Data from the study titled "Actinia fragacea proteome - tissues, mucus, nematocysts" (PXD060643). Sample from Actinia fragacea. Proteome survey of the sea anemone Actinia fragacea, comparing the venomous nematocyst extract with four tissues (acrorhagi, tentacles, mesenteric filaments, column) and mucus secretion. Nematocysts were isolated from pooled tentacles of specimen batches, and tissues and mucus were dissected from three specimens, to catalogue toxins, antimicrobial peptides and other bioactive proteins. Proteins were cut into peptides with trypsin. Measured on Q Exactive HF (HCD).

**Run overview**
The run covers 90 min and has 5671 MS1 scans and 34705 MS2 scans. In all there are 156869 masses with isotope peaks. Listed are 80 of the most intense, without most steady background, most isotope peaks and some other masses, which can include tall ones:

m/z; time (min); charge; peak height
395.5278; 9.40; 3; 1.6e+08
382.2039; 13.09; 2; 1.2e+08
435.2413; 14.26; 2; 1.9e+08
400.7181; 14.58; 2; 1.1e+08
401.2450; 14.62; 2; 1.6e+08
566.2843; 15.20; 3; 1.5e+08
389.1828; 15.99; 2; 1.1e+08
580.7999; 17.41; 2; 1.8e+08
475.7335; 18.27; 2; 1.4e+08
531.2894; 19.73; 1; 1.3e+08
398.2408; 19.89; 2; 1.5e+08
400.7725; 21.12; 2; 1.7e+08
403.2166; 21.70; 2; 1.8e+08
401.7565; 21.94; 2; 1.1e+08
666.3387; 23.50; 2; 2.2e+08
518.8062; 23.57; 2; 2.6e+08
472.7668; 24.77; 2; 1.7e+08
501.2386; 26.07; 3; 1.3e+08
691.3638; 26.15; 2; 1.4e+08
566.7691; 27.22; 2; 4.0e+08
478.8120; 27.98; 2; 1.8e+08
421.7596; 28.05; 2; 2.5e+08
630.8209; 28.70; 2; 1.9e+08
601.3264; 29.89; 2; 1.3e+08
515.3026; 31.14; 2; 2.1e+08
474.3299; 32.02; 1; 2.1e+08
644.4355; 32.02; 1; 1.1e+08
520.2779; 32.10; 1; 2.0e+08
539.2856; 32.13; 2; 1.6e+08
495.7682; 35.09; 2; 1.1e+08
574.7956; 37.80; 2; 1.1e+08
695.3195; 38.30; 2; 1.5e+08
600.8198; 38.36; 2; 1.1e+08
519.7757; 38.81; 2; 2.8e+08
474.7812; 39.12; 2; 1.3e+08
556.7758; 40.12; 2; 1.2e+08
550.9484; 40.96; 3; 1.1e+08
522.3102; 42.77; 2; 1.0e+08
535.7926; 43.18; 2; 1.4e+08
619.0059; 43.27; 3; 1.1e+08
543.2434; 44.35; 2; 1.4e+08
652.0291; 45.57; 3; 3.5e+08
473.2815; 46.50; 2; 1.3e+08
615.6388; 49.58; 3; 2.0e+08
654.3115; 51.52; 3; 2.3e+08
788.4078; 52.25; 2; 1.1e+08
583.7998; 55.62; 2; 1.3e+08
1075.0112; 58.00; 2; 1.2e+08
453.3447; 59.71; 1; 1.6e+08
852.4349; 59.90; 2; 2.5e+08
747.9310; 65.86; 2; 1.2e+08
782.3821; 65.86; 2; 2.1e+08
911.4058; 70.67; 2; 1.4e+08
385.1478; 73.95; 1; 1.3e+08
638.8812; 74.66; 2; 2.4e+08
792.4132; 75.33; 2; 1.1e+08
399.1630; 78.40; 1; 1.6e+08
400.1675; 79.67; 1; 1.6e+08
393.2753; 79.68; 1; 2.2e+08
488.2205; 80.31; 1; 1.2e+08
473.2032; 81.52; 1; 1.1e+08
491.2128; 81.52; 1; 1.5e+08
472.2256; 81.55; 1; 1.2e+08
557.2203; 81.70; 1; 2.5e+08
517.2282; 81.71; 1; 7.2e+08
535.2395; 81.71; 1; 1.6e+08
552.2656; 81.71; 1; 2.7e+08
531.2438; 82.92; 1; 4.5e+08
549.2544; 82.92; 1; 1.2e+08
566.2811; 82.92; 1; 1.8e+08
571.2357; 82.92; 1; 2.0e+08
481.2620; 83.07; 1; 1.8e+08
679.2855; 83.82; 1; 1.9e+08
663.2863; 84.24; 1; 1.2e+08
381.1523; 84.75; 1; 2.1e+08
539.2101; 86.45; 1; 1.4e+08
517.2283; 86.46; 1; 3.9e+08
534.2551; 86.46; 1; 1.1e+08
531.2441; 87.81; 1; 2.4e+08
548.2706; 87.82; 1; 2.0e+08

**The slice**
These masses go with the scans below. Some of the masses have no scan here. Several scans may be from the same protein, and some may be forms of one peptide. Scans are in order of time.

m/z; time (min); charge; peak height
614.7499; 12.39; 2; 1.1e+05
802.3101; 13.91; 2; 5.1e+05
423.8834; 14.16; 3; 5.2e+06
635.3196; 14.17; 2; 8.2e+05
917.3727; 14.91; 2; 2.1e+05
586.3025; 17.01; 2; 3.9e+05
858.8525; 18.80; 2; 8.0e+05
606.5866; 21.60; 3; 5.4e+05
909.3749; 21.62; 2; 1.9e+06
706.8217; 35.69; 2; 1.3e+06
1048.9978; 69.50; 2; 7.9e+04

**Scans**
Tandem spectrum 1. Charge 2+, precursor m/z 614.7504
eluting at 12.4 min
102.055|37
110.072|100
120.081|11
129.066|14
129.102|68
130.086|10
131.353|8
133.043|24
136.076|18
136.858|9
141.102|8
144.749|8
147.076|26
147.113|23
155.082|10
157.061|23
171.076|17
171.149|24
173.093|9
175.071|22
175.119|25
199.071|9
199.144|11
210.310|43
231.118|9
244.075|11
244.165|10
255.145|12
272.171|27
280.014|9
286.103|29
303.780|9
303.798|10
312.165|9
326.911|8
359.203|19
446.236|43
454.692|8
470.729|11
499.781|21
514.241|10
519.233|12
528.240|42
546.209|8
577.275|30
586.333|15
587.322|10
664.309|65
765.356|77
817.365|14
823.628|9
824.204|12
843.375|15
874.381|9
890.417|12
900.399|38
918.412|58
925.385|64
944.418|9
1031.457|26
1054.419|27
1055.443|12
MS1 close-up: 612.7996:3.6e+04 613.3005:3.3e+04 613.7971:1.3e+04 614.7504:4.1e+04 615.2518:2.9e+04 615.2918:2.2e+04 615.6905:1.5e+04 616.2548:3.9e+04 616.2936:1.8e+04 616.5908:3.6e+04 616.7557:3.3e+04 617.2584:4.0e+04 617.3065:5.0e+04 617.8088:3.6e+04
Labelled peaks: y1 (175.119), y2 (272.171), y3 (359.203), y4 (446.236), y5 (577.275), y6 (664.309), y7 (765.356), y8 (925.385), y9 (1054.419), b2 (175.071), y2-NH3 (255.145), b2-H2O (157.061), b3-H2O (286.103), a2 (147.076), imm. E (102.055), imm. C(cam) (133.043)
Plausible peptides: {"SSEC[Carbamidomethyl]TSMSSPR": "firm"}
From: Uncharacterized protein LOC116289304 (LOC116289304, A0A6P8H6N1, Actinia tenebrosa)

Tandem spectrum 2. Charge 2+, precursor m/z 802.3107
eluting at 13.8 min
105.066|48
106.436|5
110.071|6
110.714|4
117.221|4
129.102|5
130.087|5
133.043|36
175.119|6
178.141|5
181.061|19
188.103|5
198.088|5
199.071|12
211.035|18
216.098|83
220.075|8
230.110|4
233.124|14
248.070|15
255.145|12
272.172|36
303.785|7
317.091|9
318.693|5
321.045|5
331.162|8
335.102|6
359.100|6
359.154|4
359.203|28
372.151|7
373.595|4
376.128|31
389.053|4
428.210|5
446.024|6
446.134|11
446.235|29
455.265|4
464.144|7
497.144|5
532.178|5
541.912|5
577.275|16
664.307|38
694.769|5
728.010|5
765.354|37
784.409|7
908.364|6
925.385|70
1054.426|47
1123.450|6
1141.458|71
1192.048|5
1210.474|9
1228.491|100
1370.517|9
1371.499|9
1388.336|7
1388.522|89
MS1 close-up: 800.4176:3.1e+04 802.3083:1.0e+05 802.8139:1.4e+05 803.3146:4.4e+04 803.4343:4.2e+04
Compared with scan 1, this peptide measures about 375.12 Da heavier. The peaks in common include scan 1's y2, y3, y4, y5, y6, y7, y8 and y9.
Labelled peaks: y1 (175.119), y2 (272.172), y3 (359.203), y4 (446.235), y5 (577.275), y6 (664.307), y7 (765.354), y8 (925.385), y9 (1054.426), y10 (1141.458), y11 (1228.491), y12 (1388.522), y12++ (694.769), b2 (216.098), b3 (376.128), y2-NH3 (255.145), y8-NH3 (908.364), y10-H2O (1123.450), y11-H2O (1210.474), y12-H2O (1370.517), y12-NH3 (1371.499), b2-H2O (198.088), b2-NH3 (199.071), b3-NH3 (359.100), b4-NH3 (446.134), b5-H2O (532.178), a2 (188.103), internal-C[Carbamidomethyl]S-CO (220.075), internal-C[Carbamidomethyl]S (248.070), internal-C[Carbamidomethyl]SS-H2O (317.091), internal-C[Carbamidomethyl]SS (335.102), internal-C[Carbamidomethyl]SSE (464.144), imm. C(cam) (133.043)
Plausible peptides: {"SQC[Carbamidomethyl]SSEC[Carbamidomethyl]TSMSSPR": "firm"}
From: Uncharacterized protein LOC116289304 (LOC116289304, A0A6P8H6N1, Actinia tenebrosa)

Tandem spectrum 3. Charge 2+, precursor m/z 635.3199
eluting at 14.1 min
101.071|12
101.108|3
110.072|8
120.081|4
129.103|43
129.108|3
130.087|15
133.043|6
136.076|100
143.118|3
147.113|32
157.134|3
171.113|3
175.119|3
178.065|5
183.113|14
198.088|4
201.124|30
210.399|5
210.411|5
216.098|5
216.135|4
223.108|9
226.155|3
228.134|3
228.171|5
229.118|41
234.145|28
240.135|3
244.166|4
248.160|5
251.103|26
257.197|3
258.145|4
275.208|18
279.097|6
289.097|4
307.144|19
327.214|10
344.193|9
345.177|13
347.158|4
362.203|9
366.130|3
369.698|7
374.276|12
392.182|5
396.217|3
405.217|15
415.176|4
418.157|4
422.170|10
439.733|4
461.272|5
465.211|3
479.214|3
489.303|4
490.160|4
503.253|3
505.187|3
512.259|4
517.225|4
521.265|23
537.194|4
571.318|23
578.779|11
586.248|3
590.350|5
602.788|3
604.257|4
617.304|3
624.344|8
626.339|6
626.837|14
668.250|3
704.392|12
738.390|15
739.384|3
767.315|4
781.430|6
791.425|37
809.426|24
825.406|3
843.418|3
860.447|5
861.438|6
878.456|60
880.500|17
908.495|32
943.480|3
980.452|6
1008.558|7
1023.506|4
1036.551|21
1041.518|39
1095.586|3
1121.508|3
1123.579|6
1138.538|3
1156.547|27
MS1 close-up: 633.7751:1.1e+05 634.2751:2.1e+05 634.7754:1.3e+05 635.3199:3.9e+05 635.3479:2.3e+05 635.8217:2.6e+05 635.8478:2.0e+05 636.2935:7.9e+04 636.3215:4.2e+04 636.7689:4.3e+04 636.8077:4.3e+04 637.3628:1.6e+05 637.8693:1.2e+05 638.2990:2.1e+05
Labelled peaks: y1 (147.113), y2 (275.208), y3 (374.276), y4 (489.303), y5 (590.350), y6 (704.392), y7 (791.425), y7++ (396.217), y8 (878.456), y8++ (439.733), y9 (1041.518), y9++ (521.265), y10 (1156.547), y10++ (578.779), b2 (229.118), b3 (392.182), b4 (479.214), y1-H2O (129.103), y1-NH3 (130.087), y2-H2O (257.197), y8-H2O (860.447), y8-NH3 (861.438), y9-H2O (1023.506), y9-H2O++ (512.259), y10-H2O (1138.538), a2 (201.124), internal-NT-H2O (198.088), internal-NT (216.098), internal-YS-CO (223.108), internal-VK (228.171), internal-YS (251.103), internal-DY (279.097), internal-DYS (366.130), internal-SNTD (418.157), imm. K (101.108), imm. Y (136.076)
Plausible peptides: {"LDYSSNTDVKK": "firm"}
From: Uncharacterized protein LOC116289304 (LOC116289304, A0A6P8H6N1, Actinia tenebrosa)

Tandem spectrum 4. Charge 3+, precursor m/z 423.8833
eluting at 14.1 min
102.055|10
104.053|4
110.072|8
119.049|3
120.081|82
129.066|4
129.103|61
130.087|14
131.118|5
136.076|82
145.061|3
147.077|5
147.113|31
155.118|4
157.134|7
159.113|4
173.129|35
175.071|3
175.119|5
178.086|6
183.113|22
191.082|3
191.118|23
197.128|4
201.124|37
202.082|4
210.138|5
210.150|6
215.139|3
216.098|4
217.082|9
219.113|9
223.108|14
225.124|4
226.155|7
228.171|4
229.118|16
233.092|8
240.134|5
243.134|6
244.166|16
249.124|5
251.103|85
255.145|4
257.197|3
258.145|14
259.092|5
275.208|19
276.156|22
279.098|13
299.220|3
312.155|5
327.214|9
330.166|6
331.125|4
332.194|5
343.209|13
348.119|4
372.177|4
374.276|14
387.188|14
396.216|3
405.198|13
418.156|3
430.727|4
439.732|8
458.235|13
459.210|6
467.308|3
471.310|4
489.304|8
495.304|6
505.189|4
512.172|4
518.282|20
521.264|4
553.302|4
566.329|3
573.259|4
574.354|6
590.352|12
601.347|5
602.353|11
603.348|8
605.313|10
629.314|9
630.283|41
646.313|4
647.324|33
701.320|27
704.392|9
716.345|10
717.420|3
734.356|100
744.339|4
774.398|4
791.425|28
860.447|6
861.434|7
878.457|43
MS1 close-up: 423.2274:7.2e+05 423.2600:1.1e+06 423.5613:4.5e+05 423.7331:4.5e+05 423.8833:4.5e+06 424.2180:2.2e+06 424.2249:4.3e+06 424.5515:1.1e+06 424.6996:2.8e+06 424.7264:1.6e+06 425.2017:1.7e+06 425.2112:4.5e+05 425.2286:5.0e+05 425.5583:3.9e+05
Same neutral mass as scan 3, in a different charge state and at about the same time. The peaks in common include scan 3's y4, y5, y6, y7, y7++, y8, y8++ and y9++.
Labelled peaks: y1 (147.113), y2 (275.208), y3 (374.276), y4 (489.304), y5 (590.352), y6 (704.392), y7 (791.425), y7++ (396.216), y8 (878.457), y8++ (439.732), y9++ (521.264), b2 (229.118), y1-H2O (129.103), y1-NH3 (130.087), y2-H2O (257.197), y7-NH3 (774.398), y8-H2O (860.447), y8-NH3 (861.434), y8-H2O++ (430.727), a2 (201.124), internal-NTD (331.125), internal-SNTD (418.156), imm. Y (136.076)
Plausible peptides: {"LDYSSNTDVKK": "firm"}
From: Uncharacterized protein LOC116289304 (LOC116289304, A0A6P8H6N1, Actinia tenebrosa)

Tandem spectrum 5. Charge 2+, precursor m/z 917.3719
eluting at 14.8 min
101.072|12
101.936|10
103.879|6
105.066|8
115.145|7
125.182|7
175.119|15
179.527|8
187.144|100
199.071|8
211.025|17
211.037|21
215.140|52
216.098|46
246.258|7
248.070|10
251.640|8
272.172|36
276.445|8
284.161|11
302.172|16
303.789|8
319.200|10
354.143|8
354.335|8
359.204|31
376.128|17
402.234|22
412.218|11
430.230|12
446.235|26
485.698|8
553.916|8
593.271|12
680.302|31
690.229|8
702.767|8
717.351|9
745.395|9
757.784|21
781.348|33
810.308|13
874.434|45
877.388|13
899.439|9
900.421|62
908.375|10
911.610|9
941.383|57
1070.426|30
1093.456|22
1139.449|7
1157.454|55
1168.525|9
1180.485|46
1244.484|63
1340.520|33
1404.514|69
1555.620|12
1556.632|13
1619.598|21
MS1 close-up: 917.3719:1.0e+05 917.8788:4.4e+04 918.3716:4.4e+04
Relative to scan 2, this peptide measures about 230.12 Da heavier. Recurring here: that scan's y1, y2, y3 and y4.
Labelled peaks: y1 (175.119), y2 (272.172), y3 (359.204), y4 (446.235), y5 (593.271), y6 (680.302), y7 (781.348), y8 (941.383), y9 (1070.426), y10 (1157.454), y11 (1244.484), y12 (1404.514), y12++ (702.767), y14 (1619.598), y14++ (810.308), b2 (215.140), b3 (302.172), b4 (430.230), y7-CH4SO (717.351), y8-CH4SO (877.388), y10-CH4SO (1093.456), y10-H2O (1139.449), y11-CH4SO (1180.485), y12-CH4SO (1340.520), y13-H2O++ (757.784), y14-CH4SO (1555.620), b3-H2O (284.161), b4-H2O (412.218), a2 (187.144), a4 (402.234), p-H2O++ (908.375), internal-SQ (216.098), internal-C[Carbamidomethyl]S (248.070), internal-SQC[Carbamidomethyl] (376.128), imm. Q (101.072), y14-CH4SO M+1 (1556.632)
Plausible peptides: {"TLSQC[Carbamidomethyl]SSEC[Carbamidomethyl]TSM[Oxidation]SSPR": "good"}
From: Uncharacterized protein LOC116289304 (LOC116289304, A0A6P8H6N1, Actinia tenebrosa)

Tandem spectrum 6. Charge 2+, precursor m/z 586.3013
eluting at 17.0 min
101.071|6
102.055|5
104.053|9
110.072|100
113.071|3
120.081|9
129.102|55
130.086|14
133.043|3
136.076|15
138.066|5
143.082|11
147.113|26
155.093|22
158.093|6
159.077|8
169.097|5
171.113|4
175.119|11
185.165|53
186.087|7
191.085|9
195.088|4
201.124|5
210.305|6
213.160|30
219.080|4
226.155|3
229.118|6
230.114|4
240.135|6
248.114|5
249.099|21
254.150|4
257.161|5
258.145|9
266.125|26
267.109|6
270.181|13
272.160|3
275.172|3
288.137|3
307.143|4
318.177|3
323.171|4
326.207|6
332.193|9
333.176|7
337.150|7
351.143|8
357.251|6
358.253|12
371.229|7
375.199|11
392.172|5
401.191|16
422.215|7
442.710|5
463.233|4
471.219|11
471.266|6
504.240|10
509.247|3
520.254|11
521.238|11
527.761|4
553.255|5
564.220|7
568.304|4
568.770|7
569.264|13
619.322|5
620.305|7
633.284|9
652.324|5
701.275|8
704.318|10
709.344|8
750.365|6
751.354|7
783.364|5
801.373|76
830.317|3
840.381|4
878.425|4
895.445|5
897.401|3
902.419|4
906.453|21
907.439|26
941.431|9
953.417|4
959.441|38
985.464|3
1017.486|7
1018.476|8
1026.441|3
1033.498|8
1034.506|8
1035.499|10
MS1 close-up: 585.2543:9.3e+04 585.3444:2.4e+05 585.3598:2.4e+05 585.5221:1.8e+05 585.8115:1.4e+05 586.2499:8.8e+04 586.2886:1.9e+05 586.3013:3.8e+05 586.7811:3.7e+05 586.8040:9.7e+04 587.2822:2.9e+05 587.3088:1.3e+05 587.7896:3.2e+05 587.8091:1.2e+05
Labelled peaks: y1 (147.113), y4 (318.177), y5 (375.199), y6 (504.240), y7 (633.284), y8 (704.318), y9 (801.373), y9++ (401.191), y10 (902.419), y11 (959.441), b2 (213.160), b3 (270.181), b4 (371.229), y1-H2O (129.102), y1-NH3 (130.086), y9-H2O (783.364), y10-H2O++ (442.710), y11-H2O (941.431), y11-H2O++ (471.219), y12-H2O++ (527.761), a2 (185.165), internal-LGT-H2O (254.150), internal-LGT (272.160), imm. E (102.055)
Plausible peptides: {"VLGTPAEEGGGGK": "firm"}
From: Peptidase M20 domain-containing protein 2 (LOC116304721, A0A6P8IWG2, Actinia tenebrosa)

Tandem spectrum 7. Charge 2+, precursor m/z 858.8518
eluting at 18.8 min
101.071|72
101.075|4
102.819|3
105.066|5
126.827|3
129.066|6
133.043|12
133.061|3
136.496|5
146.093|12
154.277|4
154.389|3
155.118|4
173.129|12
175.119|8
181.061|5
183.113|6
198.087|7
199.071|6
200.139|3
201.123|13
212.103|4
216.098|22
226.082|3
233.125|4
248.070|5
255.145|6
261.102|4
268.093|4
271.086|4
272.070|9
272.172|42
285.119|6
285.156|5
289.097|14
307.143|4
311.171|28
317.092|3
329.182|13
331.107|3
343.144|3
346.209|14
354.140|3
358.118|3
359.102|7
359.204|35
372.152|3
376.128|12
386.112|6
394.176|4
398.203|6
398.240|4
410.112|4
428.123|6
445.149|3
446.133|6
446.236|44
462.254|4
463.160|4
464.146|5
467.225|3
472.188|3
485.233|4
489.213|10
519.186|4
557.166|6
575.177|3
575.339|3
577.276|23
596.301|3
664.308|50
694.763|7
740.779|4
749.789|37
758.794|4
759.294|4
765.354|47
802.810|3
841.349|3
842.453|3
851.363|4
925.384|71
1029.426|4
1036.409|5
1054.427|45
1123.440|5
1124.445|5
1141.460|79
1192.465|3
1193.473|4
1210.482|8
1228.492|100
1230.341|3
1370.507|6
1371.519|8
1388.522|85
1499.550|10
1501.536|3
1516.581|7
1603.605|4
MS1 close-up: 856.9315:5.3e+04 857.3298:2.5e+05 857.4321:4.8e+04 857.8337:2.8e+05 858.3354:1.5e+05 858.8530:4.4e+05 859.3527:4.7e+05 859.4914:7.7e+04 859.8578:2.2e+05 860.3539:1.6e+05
Compared with scan 2, the neutral mass is about 113.08 Da heavier. Recurring here: that scan's y6, y7, y8, y9, y10, y11, y12 and y12++. Moved by the same mass: that scan's b2 to 329.182 (b3 here), b3 to 489.213 (b4 here).
Labelled peaks: y1 (175.119), y2 (272.172), y3 (359.204), y4 (446.236), y5 (577.276), y6 (664.308), y7 (765.354), y8 (925.384), y9 (1054.427), y10 (1141.460), y11 (1228.492), y12 (1388.522), y12++ (694.763), y13 (1516.581), y13++ (758.794), y14 (1603.605), b2 (201.123), b3 (329.182), b4 (489.213), y2-NH3 (255.145), y9-H2O (1036.409), y10-H2O (1123.440), y11-H2O (1210.482), y12-H2O (1370.507), y13-NH3 (1499.550), y13-H2O++ (749.789), b2-H2O (183.113), b3-H2O (311.171), b4-NH3 (472.188), a2 (173.129), internal-SQ-H2O (198.087), internal-SQ (216.098), internal-C[Carbamidomethyl]S (248.070), internal-QC[Carbamidomethyl]-CO (261.102), internal-QC[Carbamidomethyl] (289.097), internal-SQC[Carbamidomethyl]-H2O (358.118), internal-SQC[Carbamidomethyl] (376.128), internal-SQC[Carbamidomethyl]S (463.160), internal-C[Carbamidomethyl]SSE (464.146), imm. Q (101.071), imm. C(cam) (133.043), y13++ M+1 (759.294), y10-H2O M+1 (1124.445), y12-H2O M+1 (1371.519)
Plausible peptides: {"LSQC[Carbamidomethyl]SSEC[Carbamidomethyl]TSMSSPR": "firm"}
From: Uncharacterized protein LOC116289304 (LOC116289304, A0A6P8H6N1, Actinia tenebrosa)

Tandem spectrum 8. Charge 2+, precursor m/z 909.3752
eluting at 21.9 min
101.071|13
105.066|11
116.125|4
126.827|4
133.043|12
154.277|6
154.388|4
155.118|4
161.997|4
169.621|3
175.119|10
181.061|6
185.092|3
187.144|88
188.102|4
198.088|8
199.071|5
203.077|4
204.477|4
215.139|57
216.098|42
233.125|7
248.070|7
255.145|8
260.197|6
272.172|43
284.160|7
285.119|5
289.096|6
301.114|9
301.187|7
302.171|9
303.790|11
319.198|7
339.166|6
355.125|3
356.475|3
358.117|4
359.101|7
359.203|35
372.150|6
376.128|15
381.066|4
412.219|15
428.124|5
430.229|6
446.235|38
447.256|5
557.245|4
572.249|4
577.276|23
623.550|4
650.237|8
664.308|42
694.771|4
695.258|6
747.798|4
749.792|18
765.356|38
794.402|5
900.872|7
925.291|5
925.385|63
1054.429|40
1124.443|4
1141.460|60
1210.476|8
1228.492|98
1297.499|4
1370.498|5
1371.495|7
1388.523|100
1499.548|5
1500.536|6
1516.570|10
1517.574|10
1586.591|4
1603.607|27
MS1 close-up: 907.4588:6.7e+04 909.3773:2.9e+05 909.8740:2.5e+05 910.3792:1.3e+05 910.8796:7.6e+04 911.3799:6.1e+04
Relative to scan 5, this peptide measures about 15.99 Da lighter. Recurring here: that scan's b2, b3, b4, y1, y2, y3 and y4. Shifted by that mass: that scan's y5 to 577.276, y6 to 664.308, y7 to 765.356, y8 to 925.385, y9 to 1054.429.
Labelled peaks: y1 (175.119), y2 (272.172), y3 (359.203), y4 (446.235), y5 (577.276), y6 (664.308), y7 (765.356), y8 (925.385), y9 (1054.429), y10 (1141.460), y11 (1228.492), y12 (1388.523), y12++ (694.771), y13 (1516.570), y14 (1603.607), b2 (215.139), b3 (302.171), b4 (430.229), y2-NH3 (255.145), y10-NH3 (1124.443), y11-H2O (1210.476), y12-NH3 (1371.495), y13-NH3 (1499.548), y13-H2O++ (749.792), y14-NH3 (1586.591), b3-H2O (284.160), b4-H2O (412.219), b5-H2O (572.249), a2 (187.144), internal-SP (185.092), internal-SQ-CO (188.102), internal-SQ-H2O (198.088), internal-SQ (216.098), internal-C[Carbamidomethyl]S (248.070), internal-QC[Carbamidomethyl] (289.096), internal-SQC[Carbamidomethyl]-H2O (358.117), internal-SQC[Carbamidomethyl] (376.128), imm. Q (101.071), imm. C(cam) (133.043), y13 M+1 (1517.574)
Plausible peptides: {"TLSQC[Carbamidomethyl]SSEC[Carbamidomethyl]TSMSSPR": "firm"}
From: Uncharacterized protein LOC116289304 (LOC116289304, A0A6P8H6N1, Actinia tenebrosa)

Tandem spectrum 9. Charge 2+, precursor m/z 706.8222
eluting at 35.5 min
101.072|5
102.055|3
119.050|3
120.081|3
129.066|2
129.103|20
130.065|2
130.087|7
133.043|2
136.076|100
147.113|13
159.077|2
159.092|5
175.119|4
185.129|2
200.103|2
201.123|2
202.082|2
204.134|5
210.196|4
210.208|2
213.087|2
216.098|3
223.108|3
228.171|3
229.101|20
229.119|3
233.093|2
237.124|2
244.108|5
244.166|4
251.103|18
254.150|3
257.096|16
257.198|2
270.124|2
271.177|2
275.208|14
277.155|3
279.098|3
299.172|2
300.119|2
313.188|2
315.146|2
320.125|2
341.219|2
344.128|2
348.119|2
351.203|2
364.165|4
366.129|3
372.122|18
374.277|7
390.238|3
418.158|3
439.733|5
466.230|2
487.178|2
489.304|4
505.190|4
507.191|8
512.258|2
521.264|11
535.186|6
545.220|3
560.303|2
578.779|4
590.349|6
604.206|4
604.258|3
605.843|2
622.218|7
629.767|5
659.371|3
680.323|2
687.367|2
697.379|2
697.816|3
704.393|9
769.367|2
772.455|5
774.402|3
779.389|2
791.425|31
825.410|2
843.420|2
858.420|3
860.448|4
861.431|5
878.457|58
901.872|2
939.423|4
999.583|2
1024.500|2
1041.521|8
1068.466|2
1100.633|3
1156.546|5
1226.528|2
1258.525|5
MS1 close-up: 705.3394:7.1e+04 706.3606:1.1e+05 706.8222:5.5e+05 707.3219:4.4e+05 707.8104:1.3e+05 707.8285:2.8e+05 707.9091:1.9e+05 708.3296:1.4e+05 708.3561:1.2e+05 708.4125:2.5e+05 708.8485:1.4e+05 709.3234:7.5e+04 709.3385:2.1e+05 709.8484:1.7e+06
Compared with scan 4, the neutral mass is about 143.00 Da heavier. The peaks in common include scan 4's y3, y4, y5, y6, y7, y8, y8++ and y9++. Moved by the same mass: that scan's b2 to 372.122 (b3 here).
Labelled peaks: y1 (147.113), y2 (275.208), y3 (374.277), y4 (489.304), y5 (590.349), y6 (704.393), y7 (791.425), y8 (878.457), y8++ (439.733), y9 (1041.521), y9++ (521.264), y10 (1156.546), y10++ (578.779), b2 (257.096), b3 (372.122), b4 (535.186), b5 (622.218), y1-H2O (129.103), y1-NH3 (130.087), y2-H2O (257.198), y6-NH3 (687.367), y7-NH3 (774.402), y8-H2O (860.448), y8-NH3 (861.431), y9-NH3 (1024.500), y9-H2O++ (512.258), b5-H2O (604.206), a2 (229.101), a3 (344.128), a4 (507.191), p-H2O++ (697.816), internal-LD-CO (201.123), internal-SN (202.082), internal-NT (216.098), internal-YS-CO (223.108), internal-VK (228.171), internal-LD (229.119), internal-YS-H2O (233.093), internal-YS (251.103), internal-DY (279.098), internal-DYS-H2O (348.119), internal-DYS (366.129), internal-SNTD (418.158), imm. Y (136.076)
Plausible peptides: {"C[Pyro-carbamidomethyl]LDYSSNTDVKK": "fair"}
From: Uncharacterized protein LOC116289304 (LOC116289304, A0A6P8H6N1, Actinia tenebrosa), if the peptide is right

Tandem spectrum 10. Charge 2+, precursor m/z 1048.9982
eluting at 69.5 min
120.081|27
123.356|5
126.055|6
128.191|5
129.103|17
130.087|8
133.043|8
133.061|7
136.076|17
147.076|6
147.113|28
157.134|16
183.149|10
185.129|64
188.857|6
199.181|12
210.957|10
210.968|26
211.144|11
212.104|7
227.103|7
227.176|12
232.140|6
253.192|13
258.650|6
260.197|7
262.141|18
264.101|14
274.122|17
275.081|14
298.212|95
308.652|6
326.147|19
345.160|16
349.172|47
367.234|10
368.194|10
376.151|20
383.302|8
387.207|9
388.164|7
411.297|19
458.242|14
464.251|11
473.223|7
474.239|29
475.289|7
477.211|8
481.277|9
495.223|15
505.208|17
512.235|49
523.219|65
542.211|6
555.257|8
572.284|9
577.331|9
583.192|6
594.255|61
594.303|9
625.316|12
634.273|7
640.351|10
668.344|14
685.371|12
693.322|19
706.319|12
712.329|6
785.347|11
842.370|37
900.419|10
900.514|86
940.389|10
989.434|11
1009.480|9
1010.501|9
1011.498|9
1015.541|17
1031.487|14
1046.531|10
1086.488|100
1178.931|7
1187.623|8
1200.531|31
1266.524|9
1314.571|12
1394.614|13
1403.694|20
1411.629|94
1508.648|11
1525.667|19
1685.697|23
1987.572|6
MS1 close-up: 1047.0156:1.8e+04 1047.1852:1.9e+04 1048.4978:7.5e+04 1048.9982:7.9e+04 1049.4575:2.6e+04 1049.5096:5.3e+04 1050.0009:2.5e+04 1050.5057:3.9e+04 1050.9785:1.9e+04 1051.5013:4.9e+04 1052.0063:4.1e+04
Labelled peaks: y1 (147.113), y2 (262.141), y3 (349.172), y4 (512.235), y5 (625.316), y6 (785.347), y7 (842.370), y8 (989.434), y9 (1086.488), y10 (1200.531), y11 (1314.571), y12 (1411.629), y12++ (706.319), y13 (1525.667), y14 (1685.697), b2 (185.129), b3 (298.212), b4 (411.297), b6 (685.371), b9 (1010.501), y1-H2O (129.103), y1-NH3 (130.087), y12-NH3 (1394.614), y13-NH3 (1508.648), b6-NH3 (668.344), a2 (157.134), a4 (383.302), internal-LL-CO (199.181), internal-NP (212.104), internal-LL (227.176), internal-LC[Carbamidomethyl] (274.122), internal-C[Carbamidomethyl]N (275.081), internal-NPN (326.147), internal-LLC[Carbamidomethyl] (387.207), internal-LC[Carbamidomethyl]N (388.164), imm. F (120.081), imm. C(cam) (133.043), imm. Y (136.076), b9 M+1 (1011.498)
Plausible peptides: {"ALLLC[Carbamidomethyl]NPNNPFGC[Carbamidomethyl]IYSDK with an M+1 precursor": "firm"}
From: Probable inactive 1-aminocyclopropane-1-carboxylate synthase-like protein 2 (LOC116308956, A0A6P8JCK1, Actinia tenebrosa)

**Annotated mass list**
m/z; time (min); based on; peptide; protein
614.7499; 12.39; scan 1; SSEC[Carbamidomethyl]TSMSSPR; Uncharacterized protein LOC116289304 (A0A6P8H6N1)
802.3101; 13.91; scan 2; SQC[Carbamidomethyl]SSEC[Carbamidomethyl]TSMSSPR; Uncharacterized protein LOC116289304 (A0A6P8H6N1)
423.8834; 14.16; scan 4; LDYSSNTDVKK; Uncharacterized protein LOC116289304 (A0A6P8H6N1)
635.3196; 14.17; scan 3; LDYSSNTDVKK; Uncharacterized protein LOC116289304 (A0A6P8H6N1)
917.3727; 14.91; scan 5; TLSQC[Carbamidomethyl]SSEC[Carbamidomethyl]TSM[Oxidation]SSPR; Uncharacterized protein LOC116289304 (A0A6P8H6N1)
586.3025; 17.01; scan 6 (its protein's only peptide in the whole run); VLGTPAEEGGGGK; Peptidase M20 domain-containing protein 2 (A0A6P8IWG2) (rests on one peptide)
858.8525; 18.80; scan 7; LSQC[Carbamidomethyl]SSEC[Carbamidomethyl]TSMSSPR; Uncharacterized protein LOC116289304 (A0A6P8H6N1)
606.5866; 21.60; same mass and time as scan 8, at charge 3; TLSQC[Carbamidomethyl]SSEC[Carbamidomethyl]TSMSSPR; Uncharacterized protein LOC116289304 (A0A6P8H6N1)
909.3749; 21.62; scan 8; TLSQC[Carbamidomethyl]SSEC[Carbamidomethyl]TSMSSPR; Uncharacterized protein LOC116289304 (A0A6P8H6N1)
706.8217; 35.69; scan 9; C[Pyro-carbamidomethyl]LDYSSNTDVKK (uncertain); Uncharacterized protein LOC116289304 (A0A6P8H6N1), if the peptide is right
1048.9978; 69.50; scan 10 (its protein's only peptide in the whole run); ALLLC[Carbamidomethyl]NPNNPFGC[Carbamidomethyl]IYSDK with an M+1 precursor; Probable inactive 1-aminocyclopropane-1-carboxylate synthase-like protein 2 (A0A6P8JCK1) (rests on one peptide)

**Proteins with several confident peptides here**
- Scans 1, 2, 3, 4, 5, 7 and 8: 5 peptides of Uncharacterized protein LOC116289304 (LOC116289304, A0A6P8H6N1, Actinia tenebrosa). These scans cover residues 204-214 and 218-233 of its 305 residues. Scan 9 may belong here too.